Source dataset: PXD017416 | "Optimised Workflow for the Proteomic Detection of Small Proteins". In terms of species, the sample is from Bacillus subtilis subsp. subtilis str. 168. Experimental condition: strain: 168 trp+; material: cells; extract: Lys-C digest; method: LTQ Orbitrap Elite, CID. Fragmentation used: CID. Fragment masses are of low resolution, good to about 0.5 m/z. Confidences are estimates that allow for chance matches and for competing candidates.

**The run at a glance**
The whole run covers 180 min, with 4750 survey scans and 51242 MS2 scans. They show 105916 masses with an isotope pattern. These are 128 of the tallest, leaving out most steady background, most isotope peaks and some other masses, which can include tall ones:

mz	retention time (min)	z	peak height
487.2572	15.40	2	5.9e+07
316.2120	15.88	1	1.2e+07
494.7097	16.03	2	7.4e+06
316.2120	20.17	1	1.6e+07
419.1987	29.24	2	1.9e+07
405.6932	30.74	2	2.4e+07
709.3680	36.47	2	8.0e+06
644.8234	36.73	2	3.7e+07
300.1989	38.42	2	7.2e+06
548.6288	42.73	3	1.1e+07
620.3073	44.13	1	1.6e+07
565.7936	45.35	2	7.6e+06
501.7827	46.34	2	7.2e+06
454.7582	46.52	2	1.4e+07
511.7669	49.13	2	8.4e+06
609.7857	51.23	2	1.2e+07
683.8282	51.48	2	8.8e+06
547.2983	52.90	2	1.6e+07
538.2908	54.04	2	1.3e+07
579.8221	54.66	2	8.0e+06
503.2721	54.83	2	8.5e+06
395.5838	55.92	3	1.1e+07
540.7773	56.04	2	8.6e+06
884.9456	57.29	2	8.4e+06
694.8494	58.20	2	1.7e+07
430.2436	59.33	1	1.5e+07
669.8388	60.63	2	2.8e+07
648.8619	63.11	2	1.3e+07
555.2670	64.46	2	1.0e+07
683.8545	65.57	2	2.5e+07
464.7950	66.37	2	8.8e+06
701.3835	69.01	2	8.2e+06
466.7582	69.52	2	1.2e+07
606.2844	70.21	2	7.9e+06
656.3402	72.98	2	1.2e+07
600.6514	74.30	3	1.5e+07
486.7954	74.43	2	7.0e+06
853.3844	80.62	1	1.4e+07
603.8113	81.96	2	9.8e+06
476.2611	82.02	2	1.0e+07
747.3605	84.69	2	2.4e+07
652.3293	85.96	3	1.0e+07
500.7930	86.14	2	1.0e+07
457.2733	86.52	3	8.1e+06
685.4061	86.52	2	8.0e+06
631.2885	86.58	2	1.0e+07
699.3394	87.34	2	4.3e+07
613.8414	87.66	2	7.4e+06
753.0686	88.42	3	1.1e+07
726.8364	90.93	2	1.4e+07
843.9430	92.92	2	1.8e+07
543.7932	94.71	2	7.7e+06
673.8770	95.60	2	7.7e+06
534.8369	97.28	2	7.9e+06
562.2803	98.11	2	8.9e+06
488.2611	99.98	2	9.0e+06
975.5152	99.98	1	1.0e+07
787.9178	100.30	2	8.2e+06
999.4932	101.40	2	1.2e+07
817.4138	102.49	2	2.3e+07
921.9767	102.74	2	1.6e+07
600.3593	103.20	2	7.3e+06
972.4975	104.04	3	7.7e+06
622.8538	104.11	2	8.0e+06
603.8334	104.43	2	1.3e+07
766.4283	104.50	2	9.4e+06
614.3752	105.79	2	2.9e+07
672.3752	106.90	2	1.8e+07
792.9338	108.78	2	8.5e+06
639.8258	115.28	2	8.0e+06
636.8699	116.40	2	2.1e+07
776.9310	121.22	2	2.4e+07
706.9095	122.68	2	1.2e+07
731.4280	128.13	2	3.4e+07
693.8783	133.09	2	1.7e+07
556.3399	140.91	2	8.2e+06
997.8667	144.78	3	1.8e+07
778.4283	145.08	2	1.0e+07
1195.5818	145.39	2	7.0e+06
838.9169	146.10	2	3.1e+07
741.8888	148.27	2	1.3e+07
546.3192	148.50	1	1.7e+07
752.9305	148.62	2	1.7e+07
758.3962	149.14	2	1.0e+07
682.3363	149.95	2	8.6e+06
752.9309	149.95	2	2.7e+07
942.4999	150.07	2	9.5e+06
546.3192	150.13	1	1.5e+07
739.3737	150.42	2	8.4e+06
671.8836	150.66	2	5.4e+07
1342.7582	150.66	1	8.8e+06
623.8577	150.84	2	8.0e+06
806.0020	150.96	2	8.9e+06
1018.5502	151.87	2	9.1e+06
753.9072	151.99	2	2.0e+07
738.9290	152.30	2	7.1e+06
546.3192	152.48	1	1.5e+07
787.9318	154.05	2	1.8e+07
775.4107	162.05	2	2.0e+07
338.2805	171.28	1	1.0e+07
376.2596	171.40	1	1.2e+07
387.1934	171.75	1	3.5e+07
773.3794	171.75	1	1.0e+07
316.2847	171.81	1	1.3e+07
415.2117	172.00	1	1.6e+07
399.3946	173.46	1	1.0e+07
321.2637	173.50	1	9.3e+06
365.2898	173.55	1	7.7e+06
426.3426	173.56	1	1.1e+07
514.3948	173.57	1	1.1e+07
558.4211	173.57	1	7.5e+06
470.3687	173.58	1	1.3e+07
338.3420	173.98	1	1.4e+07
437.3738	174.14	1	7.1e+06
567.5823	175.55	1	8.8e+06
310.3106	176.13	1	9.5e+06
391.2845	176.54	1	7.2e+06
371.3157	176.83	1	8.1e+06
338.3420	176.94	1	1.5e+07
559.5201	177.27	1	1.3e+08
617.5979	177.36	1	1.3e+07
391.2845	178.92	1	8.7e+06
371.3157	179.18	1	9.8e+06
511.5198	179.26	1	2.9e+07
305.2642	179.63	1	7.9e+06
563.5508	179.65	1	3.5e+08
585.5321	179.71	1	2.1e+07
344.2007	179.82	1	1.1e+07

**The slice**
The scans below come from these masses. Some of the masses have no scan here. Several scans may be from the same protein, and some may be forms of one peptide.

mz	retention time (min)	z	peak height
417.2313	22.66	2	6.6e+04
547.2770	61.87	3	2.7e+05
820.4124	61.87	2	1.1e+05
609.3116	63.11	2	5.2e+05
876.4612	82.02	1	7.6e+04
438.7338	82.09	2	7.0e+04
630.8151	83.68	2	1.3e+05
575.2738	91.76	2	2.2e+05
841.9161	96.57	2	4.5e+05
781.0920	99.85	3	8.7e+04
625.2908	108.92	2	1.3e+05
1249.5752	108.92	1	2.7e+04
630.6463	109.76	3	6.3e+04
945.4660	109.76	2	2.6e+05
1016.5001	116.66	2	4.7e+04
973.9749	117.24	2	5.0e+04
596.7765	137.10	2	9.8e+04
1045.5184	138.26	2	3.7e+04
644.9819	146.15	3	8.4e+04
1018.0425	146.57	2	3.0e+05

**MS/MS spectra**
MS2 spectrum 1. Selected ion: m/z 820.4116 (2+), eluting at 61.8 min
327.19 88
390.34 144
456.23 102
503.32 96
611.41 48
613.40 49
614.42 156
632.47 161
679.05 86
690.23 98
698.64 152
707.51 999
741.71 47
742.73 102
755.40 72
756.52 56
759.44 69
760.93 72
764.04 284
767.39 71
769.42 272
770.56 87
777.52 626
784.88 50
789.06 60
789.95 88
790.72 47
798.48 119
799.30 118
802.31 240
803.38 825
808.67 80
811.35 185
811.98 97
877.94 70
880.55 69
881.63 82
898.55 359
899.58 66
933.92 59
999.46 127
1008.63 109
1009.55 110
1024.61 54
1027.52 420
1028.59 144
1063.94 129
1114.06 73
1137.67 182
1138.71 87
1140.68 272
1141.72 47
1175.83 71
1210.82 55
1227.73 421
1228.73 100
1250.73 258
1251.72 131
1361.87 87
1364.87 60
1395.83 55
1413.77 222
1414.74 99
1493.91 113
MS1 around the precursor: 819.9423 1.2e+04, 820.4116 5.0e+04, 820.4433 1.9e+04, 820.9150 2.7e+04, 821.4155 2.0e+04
ID: LLGESLEEHEINEK
Estimated probability: 99%
Ions assigned:
327.19 88 none
390.34 144 y3
456.23 102 none
503.32 96 y4
611.41 48 none
613.40 49 b6
614.42 156 y5-H2O or y10 2+
632.47 161 y5
679.05 86 y11 2+
690.23 98 none
698.64 152 none
707.51 999 y12 2+
741.71 47 none
742.73 102 none
755.40 72 none
756.52 56 none
759.44 69 none
760.93 72 none
764.04 284 y13 2+
767.39 71 none
769.42 272 y6
770.56 87 y6 isotope
777.52 626 none
784.88 50 none
789.06 60 none
789.95 88 none
790.72 47 none
798.48 119 none
799.30 118 none
802.31 240 none
803.38 825 none
808.67 80 none
811.35 185 precursor-H2O 2+
811.98 97 none
877.94 70 none
880.55 69 y7-H2O
881.63 82 none
898.55 359 y7
899.58 66 y7 isotope
933.92 59 none
999.46 127 none
1008.63 109 b9
1009.55 110 y8-H2O
1024.61 54 none
1027.52 420 y8
1028.59 144 y8 isotope
1063.94 129 none
1114.06 73 none
1137.67 182 b10
1138.71 87 b10 isotope
1140.68 272 y9
1141.72 47 y9 isotope
1175.83 71 none
1210.82 55 y10-NH3
1227.73 421 y10
1228.73 100 y10 isotope
1250.73 258 b11
1251.72 131 b11 isotope
1361.87 87 none
1364.87 60 b12
1395.83 55 y12-H2O
1413.77 222 y12
1414.74 99 y12 isotope
1493.91 113 b13

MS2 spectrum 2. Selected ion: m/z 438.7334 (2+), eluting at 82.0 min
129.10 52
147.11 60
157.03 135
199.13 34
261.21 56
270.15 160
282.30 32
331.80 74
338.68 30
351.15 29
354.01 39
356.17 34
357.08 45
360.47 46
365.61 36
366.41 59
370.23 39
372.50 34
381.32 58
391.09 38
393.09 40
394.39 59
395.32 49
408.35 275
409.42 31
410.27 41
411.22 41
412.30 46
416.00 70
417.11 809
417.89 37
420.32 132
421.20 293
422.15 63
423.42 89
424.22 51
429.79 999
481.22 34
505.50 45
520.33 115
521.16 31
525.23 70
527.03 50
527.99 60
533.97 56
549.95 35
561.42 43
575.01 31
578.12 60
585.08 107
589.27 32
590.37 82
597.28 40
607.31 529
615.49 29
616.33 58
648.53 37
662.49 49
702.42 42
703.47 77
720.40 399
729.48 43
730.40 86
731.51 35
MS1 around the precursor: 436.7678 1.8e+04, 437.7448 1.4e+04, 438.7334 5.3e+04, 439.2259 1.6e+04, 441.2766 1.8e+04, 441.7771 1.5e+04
ID: (carb)-LLSC(cam)VNK
Estimated probability: 85%
Ions assigned:
129.10 52 none
147.11 60 y1
157.03 135 b1
199.13 34 none
261.21 56 y2
270.15 160 b2
282.30 32 none
331.80 74 none
338.68 30 none
351.15 29 none
354.01 39 none
356.17 34 none
357.08 45 none
360.47 46 none
365.61 36 none
366.41 59 none
370.23 39 none
372.50 34 none
381.32 58 none
391.09 38 none
393.09 40 none
394.39 59 none
395.32 49 none
408.35 275 none
409.42 31 none
410.27 41 none
411.22 41 none
412.30 46 none
416.00 70 none
417.11 809 none
417.89 37 none
420.32 132 none
421.20 293 none
422.15 63 none
423.42 89 none
424.22 51 none
429.79 999 precursor-H2O 2+
481.22 34 none
505.50 45 none
520.33 115 y4
521.16 31 y4 isotope
525.23 70 none
527.03 50 none
527.99 60 none
533.97 56 none
549.95 35 none
561.42 43 none
575.01 31 none
578.12 60 none
585.08 107 none
589.27 32 y5-H2O
590.37 82 y5-NH3
597.28 40 none
607.31 529 y5
615.49 29 none
616.33 58 b5
648.53 37 none
662.49 49 none
702.42 42 none
703.47 77 none
720.40 399 y6
729.48 43 none
730.40 86 b6
731.51 35 b6 isotope

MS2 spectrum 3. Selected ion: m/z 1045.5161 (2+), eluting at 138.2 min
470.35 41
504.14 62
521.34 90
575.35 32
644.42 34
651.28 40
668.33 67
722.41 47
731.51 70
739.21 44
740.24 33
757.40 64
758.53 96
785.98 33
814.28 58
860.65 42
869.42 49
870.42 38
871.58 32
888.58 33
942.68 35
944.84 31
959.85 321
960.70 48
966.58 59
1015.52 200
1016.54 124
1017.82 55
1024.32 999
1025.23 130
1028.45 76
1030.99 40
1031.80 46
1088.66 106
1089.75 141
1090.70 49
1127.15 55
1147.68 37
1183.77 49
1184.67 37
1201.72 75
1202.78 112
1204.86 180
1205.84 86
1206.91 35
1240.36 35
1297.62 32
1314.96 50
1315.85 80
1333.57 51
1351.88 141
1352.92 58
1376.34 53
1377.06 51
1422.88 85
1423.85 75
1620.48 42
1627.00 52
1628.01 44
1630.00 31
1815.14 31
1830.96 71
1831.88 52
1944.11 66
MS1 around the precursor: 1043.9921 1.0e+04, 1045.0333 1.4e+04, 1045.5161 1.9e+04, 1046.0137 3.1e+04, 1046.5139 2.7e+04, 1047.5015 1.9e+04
ID: (carb)-EYQGFAFGMGVERIAMLK
Estimated probability: 80%
Ions assigned:
470.35 41 none
504.14 62 none
521.34 90 b4
575.35 32 y5
644.42 34 none
651.28 40 b5-NH3
668.33 67 b5
722.41 47 b6-NH3
731.51 70 y6
739.21 44 none
740.24 33 none
757.40 64 none
758.53 96 b13 2+
785.98 33 none
814.28 58 y15 2+
860.65 42 y7
869.42 49 b7-NH3
870.42 38 none
871.58 32 none
888.58 33 none
942.68 35 y8-NH3
944.84 31 none
959.85 321 y8 or y17 2+
960.70 48 none
966.58 59 none
1015.52 200 none
1016.54 124 none
1017.82 55 none
1024.32 999 none
1025.23 130 none
1028.45 76 none
1030.99 40 none
1031.80 46 none
1088.66 106 none
1089.75 141 none
1090.70 49 none
1127.15 55 none
1147.68 37 y10
1183.77 49 none
1184.67 37 none
1201.72 75 none
1202.78 112 a11
1204.86 180 y11
1205.84 86 y11 isotope
1206.91 35 none
1240.36 35 none
1297.62 32 none
1314.96 50 none
1315.85 80 none
1333.57 51 none
1351.88 141 y12
1352.92 58 y12 isotope
1376.34 53 none
1377.06 51 none
1422.88 85 y13
1423.85 75 y13 isotope
1620.48 42 none
1627.00 52 y15
1628.01 44 y15 isotope
1630.00 31 none
1815.14 31 none
1830.96 71 b16
1831.88 52 b16 isotope
1944.11 66 b17

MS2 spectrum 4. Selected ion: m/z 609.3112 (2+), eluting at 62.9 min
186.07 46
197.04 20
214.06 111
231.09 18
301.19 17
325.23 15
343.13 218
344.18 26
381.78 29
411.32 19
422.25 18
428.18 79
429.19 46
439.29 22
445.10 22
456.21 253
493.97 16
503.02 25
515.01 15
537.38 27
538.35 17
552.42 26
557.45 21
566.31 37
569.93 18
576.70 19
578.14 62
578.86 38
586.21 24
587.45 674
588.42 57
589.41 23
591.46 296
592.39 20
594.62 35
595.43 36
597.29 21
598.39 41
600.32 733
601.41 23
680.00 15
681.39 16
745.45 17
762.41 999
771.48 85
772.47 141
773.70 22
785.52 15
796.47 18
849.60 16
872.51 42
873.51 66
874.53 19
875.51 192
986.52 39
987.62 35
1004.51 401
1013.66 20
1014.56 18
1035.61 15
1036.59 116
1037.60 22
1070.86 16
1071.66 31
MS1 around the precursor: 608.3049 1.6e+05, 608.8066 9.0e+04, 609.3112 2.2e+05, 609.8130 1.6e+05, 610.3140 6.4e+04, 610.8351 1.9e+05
ID: NVEIPQDFQK
Estimated probability: 99%
Ions assigned:
186.07 46 a2
197.04 20 none
214.06 111 b2
231.09 18 none
301.19 17 none
325.23 15 none
343.13 218 b3
344.18 26 none
381.78 29 y6 2+
411.32 19 none
422.25 18 y3
428.18 79 a4
429.19 46 none
439.29 22 b4-NH3
445.10 22 none
456.21 253 b4
493.97 16 none
503.02 25 none
515.01 15 none
537.38 27 y4
538.35 17 none
552.42 26 y9 2+
557.45 21 none
566.31 37 none
569.93 18 none
576.70 19 none
578.14 62 none
578.86 38 none
586.21 24 none
587.45 674 none
588.42 57 none
589.41 23 none
591.46 296 none
592.39 20 none
594.62 35 none
595.43 36 none
597.29 21 none
598.39 41 none
600.32 733 precursor-H2O 2+
601.41 23 none
680.00 15 none
681.39 16 b6
745.45 17 none
762.41 999 y6
771.48 85 none
772.47 141 none
773.70 22 none
785.52 15 none
796.47 18 none
849.60 16 none
872.51 42 none
873.51 66 none
874.53 19 none
875.51 192 y7
986.52 39 y8-H2O
987.62 35 none
1004.51 401 y8
1013.66 20 none
1014.56 18 none
1035.61 15 none
1036.59 116 none
1037.60 22 none
1070.86 16 none
1071.66 31 none

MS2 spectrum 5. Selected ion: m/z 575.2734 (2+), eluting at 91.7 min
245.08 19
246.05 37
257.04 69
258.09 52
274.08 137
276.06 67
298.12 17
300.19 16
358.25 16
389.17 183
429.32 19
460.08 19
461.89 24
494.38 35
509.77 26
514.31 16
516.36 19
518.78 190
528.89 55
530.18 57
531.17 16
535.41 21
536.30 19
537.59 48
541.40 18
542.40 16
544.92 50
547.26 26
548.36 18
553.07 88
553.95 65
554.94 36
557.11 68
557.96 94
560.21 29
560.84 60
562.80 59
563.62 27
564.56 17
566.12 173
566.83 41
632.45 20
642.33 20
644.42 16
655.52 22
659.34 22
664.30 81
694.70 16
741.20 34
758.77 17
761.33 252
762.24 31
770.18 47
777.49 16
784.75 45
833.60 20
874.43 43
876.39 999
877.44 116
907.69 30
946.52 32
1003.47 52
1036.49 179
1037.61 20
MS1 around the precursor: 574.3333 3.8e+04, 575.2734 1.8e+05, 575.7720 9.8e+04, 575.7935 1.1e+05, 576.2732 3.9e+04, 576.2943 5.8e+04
ID: LC(cam)DWWLEK
Estimated probability: 99%
Ions assigned:
245.08 19 none
246.05 37 a2
257.04 69 none
258.09 52 none
274.08 137 b2
276.06 67 y2
298.12 17 none
300.19 16 none
358.25 16 none
389.17 183 y3 or b3
429.32 19 none
460.08 19 none
461.89 24 none
494.38 35 none
509.77 26 none
514.31 16 none
516.36 19 none
518.78 190 y7 2+
528.89 55 none
530.18 57 none
531.17 16 none
535.41 21 none
536.30 19 none
537.59 48 none
541.40 18 none
542.40 16 none
544.92 50 none
547.26 26 a4
548.36 18 none
553.07 88 none
553.95 65 none
554.94 36 none
557.11 68 none
557.96 94 none
560.21 29 none
560.84 60 none
562.80 59 none
563.62 27 none
564.56 17 none
566.12 173 precursor-H2O 2+
566.83 41 none
632.45 20 none
642.33 20 none
644.42 16 none
655.52 22 none
659.34 22 none
664.30 81 none
694.70 16 none
741.20 34 none
758.77 17 none
761.33 252 y5 or b5
762.24 31 none
770.18 47 none
777.49 16 none
784.75 45 none
833.60 20 none
874.43 43 b6
876.39 999 y6
877.44 116 y6 isotope
907.69 30 none
946.52 32 none
1003.47 52 b7
1036.49 179 y7
1037.61 20 y7 isotope

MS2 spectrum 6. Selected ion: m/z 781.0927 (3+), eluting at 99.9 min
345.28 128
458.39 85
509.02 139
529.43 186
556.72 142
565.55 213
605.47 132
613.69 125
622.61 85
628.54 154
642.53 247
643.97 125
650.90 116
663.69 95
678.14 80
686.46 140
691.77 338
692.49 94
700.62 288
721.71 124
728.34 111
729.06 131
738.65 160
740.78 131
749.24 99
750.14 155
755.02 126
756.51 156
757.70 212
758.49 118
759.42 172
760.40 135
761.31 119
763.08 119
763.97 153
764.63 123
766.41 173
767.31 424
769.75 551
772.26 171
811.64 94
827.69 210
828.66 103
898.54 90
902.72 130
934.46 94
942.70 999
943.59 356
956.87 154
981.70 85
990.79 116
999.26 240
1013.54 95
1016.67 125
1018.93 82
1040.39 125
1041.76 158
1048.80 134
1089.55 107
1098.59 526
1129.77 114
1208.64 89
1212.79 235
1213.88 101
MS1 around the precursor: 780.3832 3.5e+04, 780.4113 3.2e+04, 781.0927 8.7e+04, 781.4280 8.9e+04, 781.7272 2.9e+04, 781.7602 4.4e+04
ID: QRIDNFQNLNGVDAQVALVVK
Estimated probability: 99%
Ions assigned:
345.28 128 y3
458.39 85 y4
509.02 139 b8 2+
529.43 186 y5
556.72 142 none
565.55 213 b9 2+
605.47 132 none
613.69 125 none
622.61 85 b10 2+
628.54 154 y6
642.53 247 none
643.97 125 none
650.90 116 b11 2+
663.69 95 y13 2+
678.14 80 none
686.46 140 none
691.77 338 none
692.49 94 none
700.62 288 b12 2+
721.71 124 none
728.34 111 none
729.06 131 none
738.65 160 none
740.78 131 none
749.24 99 none
750.14 155 none
755.02 126 none
756.51 156 y7 or b6-H2O
757.70 212 none
758.49 118 none
759.42 172 none
760.40 135 none
761.31 119 none
763.08 119 none
763.97 153 none
764.63 123 none
766.41 173 none
767.31 424 none
769.75 551 none
772.26 171 none
811.64 94 none
827.69 210 y8
828.66 103 y8 isotope
898.54 90 none
902.72 130 none
934.46 94 none
942.70 999 y9 or b17 2+
943.59 356 none
956.87 154 none
981.70 85 none
990.79 116 none
999.26 240 b18 2+
1013.54 95 none
1016.67 125 b8
1018.93 82 none
1040.39 125 none
1041.76 158 y10
1048.80 134 b19 2+
1089.55 107 none
1098.59 526 none
1129.77 114 none
1208.64 89 none
1212.79 235 y12
1213.88 101 y12 isotope

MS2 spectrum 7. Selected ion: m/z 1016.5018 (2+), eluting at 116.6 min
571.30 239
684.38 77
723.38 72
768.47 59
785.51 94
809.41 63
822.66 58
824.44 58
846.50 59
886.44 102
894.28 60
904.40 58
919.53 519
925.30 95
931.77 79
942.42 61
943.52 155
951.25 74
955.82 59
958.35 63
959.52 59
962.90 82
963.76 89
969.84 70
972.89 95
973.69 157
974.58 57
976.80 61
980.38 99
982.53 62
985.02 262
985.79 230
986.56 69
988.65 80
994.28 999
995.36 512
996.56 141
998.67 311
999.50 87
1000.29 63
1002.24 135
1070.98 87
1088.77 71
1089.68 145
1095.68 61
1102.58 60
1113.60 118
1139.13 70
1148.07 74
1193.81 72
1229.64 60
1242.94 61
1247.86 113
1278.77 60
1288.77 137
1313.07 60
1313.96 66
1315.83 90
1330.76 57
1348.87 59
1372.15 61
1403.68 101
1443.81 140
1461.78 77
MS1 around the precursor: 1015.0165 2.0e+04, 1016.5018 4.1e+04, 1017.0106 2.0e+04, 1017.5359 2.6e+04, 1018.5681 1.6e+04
ID: (carb)-TQANILTGTGLPVSNDEMK
Estimated probability: 40%
Ions assigned:
571.30 239 b5
684.38 77 b6
723.38 72 y6
768.47 59 b7-NH3
785.51 94 b7
809.41 63 none
822.66 58 none
824.44 58 b8-H2O
846.50 59 none
886.44 102 none
894.28 60 none
904.40 58 none
919.53 519 y8
925.30 95 none
931.77 79 none
942.42 61 none
943.52 155 b9
951.25 74 none
955.82 59 none
958.35 63 none
959.52 59 none
962.90 82 none
963.76 89 none
969.84 70 none
972.89 95 none
973.69 157 none
974.58 57 none
976.80 61 none
980.38 99 none
982.53 62 b10-H2O
985.02 262 none
985.79 230 none
986.56 69 none
988.65 80 none
994.28 999 none
995.36 512 none
996.56 141 none
998.67 311 none
999.50 87 none
1000.29 63 none
1002.24 135 none
1070.98 87 none
1088.77 71 none
1089.68 145 y10
1095.68 61 b11-H2O
1102.58 60 none
1113.60 118 b11
1139.13 70 none
1148.07 74 none
1193.81 72 b12-NH3
1229.64 60 y12-H2O
1242.94 61 none
1247.86 113 y12
1278.77 60 none
1288.77 137 none
1313.07 60 none
1313.96 66 none
1315.83 90 none
1330.76 57 y13-H2O
1348.87 59 y13
1372.15 61 none
1403.68 101 none
1443.81 140 y14-H2O
1461.78 77 y14

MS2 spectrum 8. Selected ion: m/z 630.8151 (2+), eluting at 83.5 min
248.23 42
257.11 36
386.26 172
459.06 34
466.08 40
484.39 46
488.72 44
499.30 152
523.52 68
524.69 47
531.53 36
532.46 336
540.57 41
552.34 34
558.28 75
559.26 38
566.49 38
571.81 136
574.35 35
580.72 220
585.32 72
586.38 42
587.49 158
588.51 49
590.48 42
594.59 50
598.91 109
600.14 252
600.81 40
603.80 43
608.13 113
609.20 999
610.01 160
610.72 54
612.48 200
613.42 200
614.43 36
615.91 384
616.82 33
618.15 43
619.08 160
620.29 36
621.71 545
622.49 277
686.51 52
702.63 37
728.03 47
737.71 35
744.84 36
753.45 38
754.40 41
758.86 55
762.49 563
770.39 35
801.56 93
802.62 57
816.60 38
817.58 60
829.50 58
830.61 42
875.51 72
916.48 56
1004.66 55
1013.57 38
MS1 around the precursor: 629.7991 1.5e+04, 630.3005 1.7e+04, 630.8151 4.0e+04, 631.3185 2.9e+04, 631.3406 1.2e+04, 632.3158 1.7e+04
ID: (carb)-NVEIPQDFQK
Estimated probability: 30%
Ions assigned:
248.23 42 none
257.11 36 none
386.26 172 b3
459.06 34 none
466.08 40 none
484.39 46 none
488.72 44 none
499.30 152 b4
523.52 68 none
524.69 47 none
531.53 36 none
532.46 336 none
540.57 41 none
552.34 34 none
558.28 75 none
559.26 38 none
566.49 38 none
571.81 136 none
574.35 35 none
580.72 220 none
585.32 72 none
586.38 42 none
587.49 158 none
588.51 49 none
590.48 42 none
594.59 50 none
598.91 109 none
600.14 252 none
600.81 40 none
603.80 43 none
608.13 113 none
609.20 999 none
610.01 160 none
610.72 54 none
612.48 200 none
613.42 200 none
614.43 36 none
615.91 384 none
616.82 33 none
618.15 43 none
619.08 160 none
620.29 36 none
621.71 545 precursor-H2O 2+
622.49 277 none
686.51 52 none
702.63 37 none
728.03 47 none
737.71 35 none
744.84 36 none
753.45 38 none
754.40 41 none
758.86 55 none
762.49 563 y6
770.39 35 none
801.56 93 none
802.62 57 none
816.60 38 none
817.58 60 none
829.50 58 none
830.61 42 none
875.51 72 y7
916.48 56 none
1004.66 55 y8
1013.57 38 none

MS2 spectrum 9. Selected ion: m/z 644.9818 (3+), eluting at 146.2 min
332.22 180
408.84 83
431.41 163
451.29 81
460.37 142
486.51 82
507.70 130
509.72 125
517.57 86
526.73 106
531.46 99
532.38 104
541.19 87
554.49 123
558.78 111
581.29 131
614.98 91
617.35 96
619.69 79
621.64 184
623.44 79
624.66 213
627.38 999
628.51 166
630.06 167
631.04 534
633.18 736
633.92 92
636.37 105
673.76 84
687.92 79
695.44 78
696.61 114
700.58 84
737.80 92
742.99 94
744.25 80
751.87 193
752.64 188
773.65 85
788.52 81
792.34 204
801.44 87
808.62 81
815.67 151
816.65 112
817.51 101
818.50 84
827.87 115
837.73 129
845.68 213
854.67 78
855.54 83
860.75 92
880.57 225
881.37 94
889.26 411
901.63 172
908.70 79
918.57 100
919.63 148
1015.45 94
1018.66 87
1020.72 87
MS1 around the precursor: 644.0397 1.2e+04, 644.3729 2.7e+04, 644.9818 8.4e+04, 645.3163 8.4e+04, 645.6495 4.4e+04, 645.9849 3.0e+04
ID: (carb)-LSTDLDNAAATWEAVANK
Estimated probability: 80%
Ions assigned:
332.22 180 y3
408.84 83 none
431.41 163 y4
451.29 81 none
460.37 142 b4
486.51 82 none
507.70 130 none
509.72 125 none
517.57 86 none
526.73 106 none
531.46 99 none
532.38 104 none
541.19 87 none
554.49 123 none
558.78 111 b11 2+
581.29 131 none
614.98 91 none
617.35 96 none
619.69 79 none
621.64 184 none
623.44 79 y12 2+
624.66 213 none
627.38 999 none
628.51 166 none
630.06 167 none
631.04 534 y6
633.18 736 none
633.92 92 none
636.37 105 none
673.76 84 none
687.92 79 none
695.44 78 none
696.61 114 none
700.58 84 none
737.80 92 none
742.99 94 none
744.25 80 none
751.87 193 b14 2+
752.64 188 none
773.65 85 none
788.52 81 none
792.34 204 none
801.44 87 b15 2+
808.62 81 none
815.67 151 none
816.65 112 none
817.51 101 none
818.50 84 none
827.87 115 none
837.73 129 none
845.68 213 y16 2+
854.67 78 none
855.54 83 none
860.75 92 none
880.57 225 none
881.37 94 none
889.26 411 y17 2+
901.63 172 none
908.70 79 none
918.57 100 y8
919.63 148 none
1015.45 94 b10
1018.66 87 none
1020.72 87 none

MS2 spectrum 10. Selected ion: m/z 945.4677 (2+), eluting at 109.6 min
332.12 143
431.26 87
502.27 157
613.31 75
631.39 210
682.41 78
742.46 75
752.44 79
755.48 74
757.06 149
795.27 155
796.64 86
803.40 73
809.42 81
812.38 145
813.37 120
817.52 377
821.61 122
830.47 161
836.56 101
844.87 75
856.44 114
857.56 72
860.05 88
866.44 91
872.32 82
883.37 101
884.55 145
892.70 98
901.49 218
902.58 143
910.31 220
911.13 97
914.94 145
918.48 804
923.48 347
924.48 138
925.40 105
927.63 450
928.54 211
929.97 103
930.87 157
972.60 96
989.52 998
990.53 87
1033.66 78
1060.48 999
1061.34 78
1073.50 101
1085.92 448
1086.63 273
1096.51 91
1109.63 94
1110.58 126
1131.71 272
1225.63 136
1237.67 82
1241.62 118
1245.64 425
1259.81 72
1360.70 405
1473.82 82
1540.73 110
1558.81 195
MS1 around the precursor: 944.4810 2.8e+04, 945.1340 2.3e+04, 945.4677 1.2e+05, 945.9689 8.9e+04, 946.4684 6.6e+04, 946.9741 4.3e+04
ID: LSTDLDNAAATWEAVANK
Estimated probability: 99%
Ions assigned:
332.12 143 y3
431.26 87 y4
502.27 157 y5
613.31 75 y6-H2O
631.39 210 y6
682.41 78 none
742.46 75 b7-NH3
752.44 79 none
755.48 74 none
757.06 149 none
795.27 155 none
796.64 86 none
803.40 73 none
809.42 81 none
812.38 145 b8-H2O
813.37 120 none
817.52 377 y7
821.61 122 none
830.47 161 b8
836.56 101 y16-H2O 2+
844.87 75 none
856.44 114 none
857.56 72 none
860.05 88 none
866.44 91 none
872.32 82 none
883.37 101 b9-H2O
884.55 145 none
892.70 98 none
901.49 218 b9
902.58 143 b9 isotope
910.31 220 none
911.13 97 none
914.94 145 none
918.48 804 y8
923.48 347 none
924.48 138 none
925.40 105 none
927.63 450 none
928.54 211 none
929.97 103 none
930.87 157 none
972.60 96 b10
989.52 998 y9
990.53 87 y9 isotope
1033.66 78 none
1060.48 999 y10
1061.34 78 y10 isotope
1073.50 101 b11
1085.92 448 none
1086.63 273 none
1096.51 91 none
1109.63 94 none
1110.58 126 none
1131.71 272 y11
1225.63 136 none
1237.67 82 none
1241.62 118 b12-H2O
1245.64 425 y12
1259.81 72 b12
1360.70 405 y13
1473.82 82 y14
1540.73 110 b15-H2O
1558.81 195 b15

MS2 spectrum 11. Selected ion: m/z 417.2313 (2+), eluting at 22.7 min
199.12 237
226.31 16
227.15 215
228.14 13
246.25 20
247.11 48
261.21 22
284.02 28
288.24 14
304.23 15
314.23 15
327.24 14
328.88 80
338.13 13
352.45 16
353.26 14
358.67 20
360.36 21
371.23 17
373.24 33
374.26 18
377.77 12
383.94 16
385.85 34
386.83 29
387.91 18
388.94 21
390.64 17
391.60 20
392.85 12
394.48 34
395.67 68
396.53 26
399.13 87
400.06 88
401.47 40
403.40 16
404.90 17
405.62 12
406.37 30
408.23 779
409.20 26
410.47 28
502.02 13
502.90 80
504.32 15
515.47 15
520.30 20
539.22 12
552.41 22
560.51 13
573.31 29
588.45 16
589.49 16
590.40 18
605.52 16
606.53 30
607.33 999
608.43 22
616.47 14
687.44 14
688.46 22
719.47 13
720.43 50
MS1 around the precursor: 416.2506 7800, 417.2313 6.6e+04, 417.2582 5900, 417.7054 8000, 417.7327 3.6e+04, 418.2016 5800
Relative to scan 2, the neutral mass is about 43.00 Da lighter. Recurring here: that scan's y2, y4, y5 and y6. Moved by the same mass: that scan's b2 to 227.15, b5 to 573.31.
ID: LLSC(cam)VNK
Estimated probability: 98%
Ions assigned:
199.12 237 a2
226.31 16 none
227.15 215 b2
228.14 13 none
246.25 20 none
247.11 48 none
261.21 22 y2
284.02 28 none
288.24 14 none
304.23 15 none
314.23 15 none
327.24 14 none
328.88 80 none
338.13 13 none
352.45 16 none
353.26 14 none
358.67 20 none
360.36 21 y3
371.23 17 none
373.24 33 none
374.26 18 none
377.77 12 none
383.94 16 none
385.85 34 none
386.83 29 none
387.91 18 none
388.94 21 none
390.64 17 none
391.60 20 none
392.85 12 none
394.48 34 none
395.67 68 none
396.53 26 none
399.13 87 none
400.06 88 none
401.47 40 none
403.40 16 none
404.90 17 none
405.62 12 none
406.37 30 none
408.23 779 precursor-H2O 2+
409.20 26 none
410.47 28 none
502.02 13 none
502.90 80 none
504.32 15 none
515.47 15 none
520.30 20 y4
539.22 12 none
552.41 22 none
560.51 13 none
573.31 29 b5
588.45 16 none
589.49 16 none
590.40 18 none
605.52 16 none
606.53 30 none
607.33 999 y5
608.43 22 y5 isotope
616.47 14 none
687.44 14 none
688.46 22 none
719.47 13 none
720.43 50 y6

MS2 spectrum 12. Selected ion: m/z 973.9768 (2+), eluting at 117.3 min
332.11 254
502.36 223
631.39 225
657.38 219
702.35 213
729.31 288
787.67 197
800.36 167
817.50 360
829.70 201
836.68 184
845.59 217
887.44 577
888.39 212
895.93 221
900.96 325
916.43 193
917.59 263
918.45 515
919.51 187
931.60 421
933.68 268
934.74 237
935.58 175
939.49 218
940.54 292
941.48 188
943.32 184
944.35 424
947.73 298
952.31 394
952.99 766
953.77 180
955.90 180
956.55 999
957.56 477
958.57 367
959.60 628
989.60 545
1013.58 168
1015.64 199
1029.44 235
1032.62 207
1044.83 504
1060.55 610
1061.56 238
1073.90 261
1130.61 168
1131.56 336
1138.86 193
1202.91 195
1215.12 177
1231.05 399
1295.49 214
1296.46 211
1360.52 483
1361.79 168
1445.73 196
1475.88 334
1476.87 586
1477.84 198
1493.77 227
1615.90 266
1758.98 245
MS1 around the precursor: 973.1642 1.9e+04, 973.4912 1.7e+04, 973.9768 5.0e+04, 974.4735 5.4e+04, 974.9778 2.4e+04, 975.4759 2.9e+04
Relative to scan 10, this peptide measures about 57.02 Da heavier. The peaks in common include that scan's y5, y6, y7, y8, y9, y10, y11 and y13. Moved by the same mass: scan 10's b8 to 887.44, b10 to 1029.44, b11 to 1130.61, b15 to 1615.90.
ID: (cam)-LSTDLDNAAATWEAVANK
Estimated probability: 55%
Ions assigned:
332.11 254 y3
502.36 223 y5
631.39 225 y6
657.38 219 none
702.35 213 b6
729.31 288 none
787.67 197 none
800.36 167 y7-NH3
817.50 360 y7
829.70 201 none
836.68 184 none
845.59 217 y16 2+
887.44 577 b8
888.39 212 b8 isotope
895.93 221 none
900.96 325 none
916.43 193 none
917.59 263 none
918.45 515 y8
919.51 187 y8 isotope
931.60 421 none
933.68 268 none
934.74 237 none
935.58 175 none
939.49 218 none
940.54 292 b9-H2O
941.48 188 none
943.32 184 none
944.35 424 none
947.73 298 none
952.31 394 none
952.99 766 none
953.77 180 none
955.90 180 none
956.55 999 none
957.56 477 none
958.57 367 none
959.60 628 none
989.60 545 y9
1013.58 168 none
1015.64 199 none
1029.44 235 b10
1032.62 207 none
1044.83 504 none
1060.55 610 y10
1061.56 238 y10 isotope
1073.90 261 none
1130.61 168 b11
1131.56 336 y11
1138.86 193 none
1202.91 195 none
1215.12 177 none
1231.05 399 none
1295.49 214 none
1296.46 211 none
1360.52 483 y13
1361.79 168 none
1445.73 196 b13
1475.88 334 none
1476.87 586 none
1477.84 198 none
1493.77 227 none
1615.90 266 b15
1758.98 245 none

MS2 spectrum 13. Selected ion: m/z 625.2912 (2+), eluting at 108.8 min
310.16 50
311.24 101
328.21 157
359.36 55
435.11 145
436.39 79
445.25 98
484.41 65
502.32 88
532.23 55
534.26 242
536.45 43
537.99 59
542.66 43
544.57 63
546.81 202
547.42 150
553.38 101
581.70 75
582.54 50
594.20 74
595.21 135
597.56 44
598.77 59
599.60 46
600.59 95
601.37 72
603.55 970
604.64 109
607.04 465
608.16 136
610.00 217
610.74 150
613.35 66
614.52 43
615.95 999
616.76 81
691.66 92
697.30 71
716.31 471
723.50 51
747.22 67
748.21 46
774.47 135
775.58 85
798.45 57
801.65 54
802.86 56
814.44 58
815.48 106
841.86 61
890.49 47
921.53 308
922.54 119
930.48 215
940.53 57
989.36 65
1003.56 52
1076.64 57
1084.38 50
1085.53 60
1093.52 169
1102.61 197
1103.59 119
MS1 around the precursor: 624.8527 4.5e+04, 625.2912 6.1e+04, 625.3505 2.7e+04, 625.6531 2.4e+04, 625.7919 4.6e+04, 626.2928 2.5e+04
ID: (carb)-LYDVYNEYK
Estimated probability: 90%
Ions assigned:
310.16 50 y2
311.24 101 none
328.21 157 none
359.36 55 none
435.11 145 b3
436.39 79 none
445.25 98 none
484.41 65 none
502.32 88 none
532.23 55 none
534.26 242 b4
536.45 43 none
537.99 59 none
542.66 43 none
544.57 63 none
546.81 202 none
547.42 150 y8 2+
553.38 101 y4
581.70 75 none
582.54 50 none
594.20 74 none
595.21 135 none
597.56 44 none
598.77 59 none
599.60 46 none
600.59 95 none
601.37 72 none
603.55 970 none
604.64 109 none
607.04 465 none
608.16 136 none
610.00 217 none
610.74 150 none
613.35 66 none
614.52 43 none
615.95 999 precursor-H2O 2+
616.76 81 none
691.66 92 none
697.30 71 b5
716.31 471 y5
723.50 51 none
747.22 67 none
748.21 46 none
774.47 135 none
775.58 85 none
798.45 57 y6-NH3
801.65 54 none
802.86 56 none
814.44 58 none
815.48 106 y6
841.86 61 none
890.49 47 none
921.53 308 none
922.54 119 none
930.48 215 y7
940.53 57 b7
989.36 65 none
1003.56 52 none
1076.64 57 none
1084.38 50 none
1085.53 60 b8-H2O
1093.52 169 y8
1102.61 197 none
1103.59 119 none

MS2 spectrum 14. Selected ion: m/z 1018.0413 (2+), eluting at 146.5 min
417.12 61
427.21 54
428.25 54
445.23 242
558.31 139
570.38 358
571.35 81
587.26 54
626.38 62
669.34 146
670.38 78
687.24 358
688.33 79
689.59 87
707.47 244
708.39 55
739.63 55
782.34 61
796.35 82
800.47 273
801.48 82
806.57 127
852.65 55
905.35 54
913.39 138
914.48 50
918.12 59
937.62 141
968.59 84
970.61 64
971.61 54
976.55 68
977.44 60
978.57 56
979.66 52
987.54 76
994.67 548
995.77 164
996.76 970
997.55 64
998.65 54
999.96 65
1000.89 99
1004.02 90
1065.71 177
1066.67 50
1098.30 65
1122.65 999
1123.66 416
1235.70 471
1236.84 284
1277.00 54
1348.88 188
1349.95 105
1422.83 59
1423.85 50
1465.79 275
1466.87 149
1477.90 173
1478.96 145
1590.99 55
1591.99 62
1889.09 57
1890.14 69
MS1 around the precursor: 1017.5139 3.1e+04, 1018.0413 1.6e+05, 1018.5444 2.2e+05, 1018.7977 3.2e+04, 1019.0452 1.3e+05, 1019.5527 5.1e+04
ID: (carb)-GTGWIEILGAGMVHPNVLK
Estimated probability: 75%
Ions assigned:
417.12 61 a4
427.21 54 b4-H2O
428.25 54 none
445.23 242 b4
558.31 139 b5
570.38 358 y5
571.35 81 y5 isotope
587.26 54 none
626.38 62 none
669.34 146 b6-H2O
670.38 78 none
687.24 358 b6
688.33 79 b6 isotope
689.59 87 y6-H2O
707.47 244 y6
708.39 55 y6 isotope
739.63 55 y14 2+
782.34 61 b7-H2O
796.35 82 y15 2+
800.47 273 b7
801.48 82 b7 isotope
806.57 127 y7
852.65 55 none
905.35 54 none
913.39 138 b8
914.48 50 b8 isotope
918.12 59 none
937.62 141 y8
968.59 84 none
970.61 64 b9
971.61 54 none
976.55 68 y9-H2O
977.44 60 none
978.57 56 none
979.66 52 none
987.54 76 none
994.67 548 y9
995.77 164 y9 isotope
996.76 970 none
997.55 64 none
998.65 54 none
999.96 65 none
1000.89 99 none
1004.02 90 none
1065.71 177 y10
1066.67 50 y10 isotope
1098.30 65 none
1122.65 999 y11
1123.66 416 y11 isotope
1235.70 471 y12
1236.84 284 y12 isotope
1277.00 54 none
1348.88 188 y13
1349.95 105 y13 isotope
1422.83 59 none
1423.85 50 none
1465.79 275 b14
1466.87 149 b14 isotope
1477.90 173 y14
1478.96 145 y14 isotope
1590.99 55 y15
1591.99 62 y15 isotope
1889.09 57 b18
1890.14 69 b18 isotope

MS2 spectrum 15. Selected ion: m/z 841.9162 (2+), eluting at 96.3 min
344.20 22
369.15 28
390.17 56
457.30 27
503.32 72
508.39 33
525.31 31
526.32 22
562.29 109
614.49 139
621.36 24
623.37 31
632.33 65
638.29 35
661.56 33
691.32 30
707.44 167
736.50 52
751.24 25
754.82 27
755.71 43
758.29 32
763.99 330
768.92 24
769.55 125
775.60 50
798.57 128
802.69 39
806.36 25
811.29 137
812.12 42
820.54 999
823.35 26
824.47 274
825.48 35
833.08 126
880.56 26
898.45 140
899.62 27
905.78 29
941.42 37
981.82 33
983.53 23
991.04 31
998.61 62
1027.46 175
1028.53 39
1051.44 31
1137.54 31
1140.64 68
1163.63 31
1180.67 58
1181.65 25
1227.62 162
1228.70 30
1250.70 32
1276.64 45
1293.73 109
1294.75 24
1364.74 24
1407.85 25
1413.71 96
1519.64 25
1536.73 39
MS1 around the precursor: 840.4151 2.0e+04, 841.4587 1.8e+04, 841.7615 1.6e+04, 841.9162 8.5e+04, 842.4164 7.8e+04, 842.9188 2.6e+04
Compared with scan 1, this peptide measures about 43.01 Da heavier. Shared peaks include that scan's y6, y7, y8, y9, y10, y12, y12 2+ and y13 2+. Moved by the same mass: that scan's b9 to 1051.44, b10 to 1180.67, b11 to 1293.73, b12 to 1407.85, b13 to 1536.73.
ID: (carb)-LLGESLEEHEINEK
Estimated probability: 85%
Ions assigned:
344.20 22 none
369.15 28 none
390.17 56 y3
457.30 27 none
503.32 72 y4
508.39 33 none
525.31 31 b5-H2O
526.32 22 none
562.29 109 none
614.49 139 y10 2+
621.36 24 none
623.37 31 none
632.33 65 y5
638.29 35 b6-H2O
661.56 33 none
691.32 30 none
707.44 167 y12 2+
736.50 52 none
751.24 25 none
754.82 27 none
755.71 43 none
758.29 32 none
763.99 330 y13 2+
768.92 24 none
769.55 125 y6
775.60 50 none
798.57 128 none
802.69 39 none
806.36 25 none
811.29 137 none
812.12 42 none
820.54 999 none
823.35 26 none
824.47 274 none
825.48 35 none
833.08 126 precursor-H2O 2+
880.56 26 none
898.45 140 y7
899.62 27 y7 isotope
905.78 29 none
941.42 37 none
981.82 33 none
983.53 23 none
991.04 31 none
998.61 62 none
1027.46 175 y8
1028.53 39 y8 isotope
1051.44 31 b9
1137.54 31 none
1140.64 68 y9
1163.63 31 none
1180.67 58 b10
1181.65 25 b10 isotope
1227.62 162 y10
1228.70 30 y10 isotope
1250.70 32 none
1276.64 45 none
1293.73 109 b11
1294.75 24 b11 isotope
1364.74 24 none
1407.85 25 b12
1413.71 96 y12
1519.64 25 b13-NH3
1536.73 39 b13

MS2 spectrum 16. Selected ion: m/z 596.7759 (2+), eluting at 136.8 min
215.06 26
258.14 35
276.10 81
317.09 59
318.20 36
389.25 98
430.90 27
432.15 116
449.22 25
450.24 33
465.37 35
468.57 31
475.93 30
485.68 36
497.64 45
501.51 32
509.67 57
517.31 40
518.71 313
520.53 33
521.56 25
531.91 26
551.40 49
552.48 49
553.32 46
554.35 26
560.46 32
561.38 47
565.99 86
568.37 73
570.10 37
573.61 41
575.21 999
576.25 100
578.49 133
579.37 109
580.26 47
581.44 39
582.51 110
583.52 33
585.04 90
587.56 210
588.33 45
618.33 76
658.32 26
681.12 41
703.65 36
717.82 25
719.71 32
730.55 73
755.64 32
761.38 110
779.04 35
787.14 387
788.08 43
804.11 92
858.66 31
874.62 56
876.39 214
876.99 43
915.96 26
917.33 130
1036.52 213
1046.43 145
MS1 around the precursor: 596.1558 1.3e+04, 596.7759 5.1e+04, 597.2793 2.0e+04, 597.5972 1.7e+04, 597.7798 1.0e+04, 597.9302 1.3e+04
Compared with scan 5, the neutral mass is about 43.00 Da heavier. Shared peaks include that scan's y2, y6, y7 and y7 2+. Moved by the same mass: scan 5's b2 to 317.09, b6 to 917.33, b7 to 1046.43.
ID: (carb)-LC(cam)DWWLEK
Estimated probability: 90%
Ions assigned:
215.06 26 none
258.14 35 y2-H2O
276.10 81 y2
317.09 59 b2
318.20 36 none
389.25 98 y3
430.90 27 none
432.15 116 b3
449.22 25 none
450.24 33 none
465.37 35 none
468.57 31 none
475.93 30 none
485.68 36 none
497.64 45 none
501.51 32 none
509.67 57 none
517.31 40 none
518.71 313 y7 2+
520.53 33 none
521.56 25 none
531.91 26 none
551.40 49 none
552.48 49 none
553.32 46 none
554.35 26 none
560.46 32 none
561.38 47 none
565.99 86 none
568.37 73 none
570.10 37 none
573.61 41 none
575.21 999 y4
576.25 100 y4 isotope
578.49 133 none
579.37 109 none
580.26 47 none
581.44 39 none
582.51 110 none
583.52 33 none
585.04 90 none
587.56 210 precursor-H2O 2+
588.33 45 none
618.33 76 b4
658.32 26 none
681.12 41 none
703.65 36 none
717.82 25 none
719.71 32 none
730.55 73 none
755.64 32 none
761.38 110 y5
779.04 35 none
787.14 387 none
788.08 43 none
804.11 92 none
858.66 31 none
874.62 56 none
876.39 214 y6
876.99 43 none
915.96 26 none
917.33 130 b6
1036.52 213 y7
1046.43 145 b7

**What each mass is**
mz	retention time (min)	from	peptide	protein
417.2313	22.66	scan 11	LLSC(cam)VNK	yokG
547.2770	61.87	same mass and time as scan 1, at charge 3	LLGESLEEHEINEK	yokG
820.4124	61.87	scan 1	LLGESLEEHEINEK	yokG
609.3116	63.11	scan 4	NVEIPQDFQK	yokG
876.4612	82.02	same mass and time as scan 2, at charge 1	(carb)-LLSC(cam)VNK	yokG
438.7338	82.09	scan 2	(carb)-LLSC(cam)VNK	yokG
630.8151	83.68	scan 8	(carb)-NVEIPQDFQK (only a guess)	yokG, if the peptide is right
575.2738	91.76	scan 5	LC(cam)DWWLEK	yokG
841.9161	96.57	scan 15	(carb)-LLGESLEEHEINEK	yokG
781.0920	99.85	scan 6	QRIDNFQNLNGVDAQVALVVK	yokG
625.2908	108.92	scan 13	(carb)-LYDVYNEYK	yokG
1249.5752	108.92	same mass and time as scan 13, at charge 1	(carb)-LYDVYNEYK	yokG
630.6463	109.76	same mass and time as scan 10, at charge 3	LSTDLDNAAATWEAVANK	yokG
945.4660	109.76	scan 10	LSTDLDNAAATWEAVANK	yokG
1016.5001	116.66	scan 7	(carb)-TQANILTGTGLPVSNDEMK (only a guess)	yokG, if the peptide is right
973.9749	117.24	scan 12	(cam)-LSTDLDNAAATWEAVANK (uncertain)	yokG, if the peptide is right
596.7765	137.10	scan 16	(carb)-LC(cam)DWWLEK	yokG
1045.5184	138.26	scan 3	(carb)-EYQGFAFGMGVERIAMLK (uncertain)	pheS, if the peptide is right
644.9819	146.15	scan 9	(carb)-LSTDLDNAAATWEAVANK (uncertain)	yokG, if the peptide is right
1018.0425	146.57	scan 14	(carb)-GTGWIEILGAGMVHPNVLK (uncertain)	pheS, if the peptide is right

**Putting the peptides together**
- Scans 1, 2, 4, 5, 6, 10, 11, 13, 15 and 16: 7 peptides of SPbeta prophage-derived pesticidal crystal protein-like YokG (yokG, O32000). These scans cover residues 60-78, 80-94, 212-225, 254-274 and 329-346 of its 357 residues. Scans 7, 8, 9 and 12 may belong here too.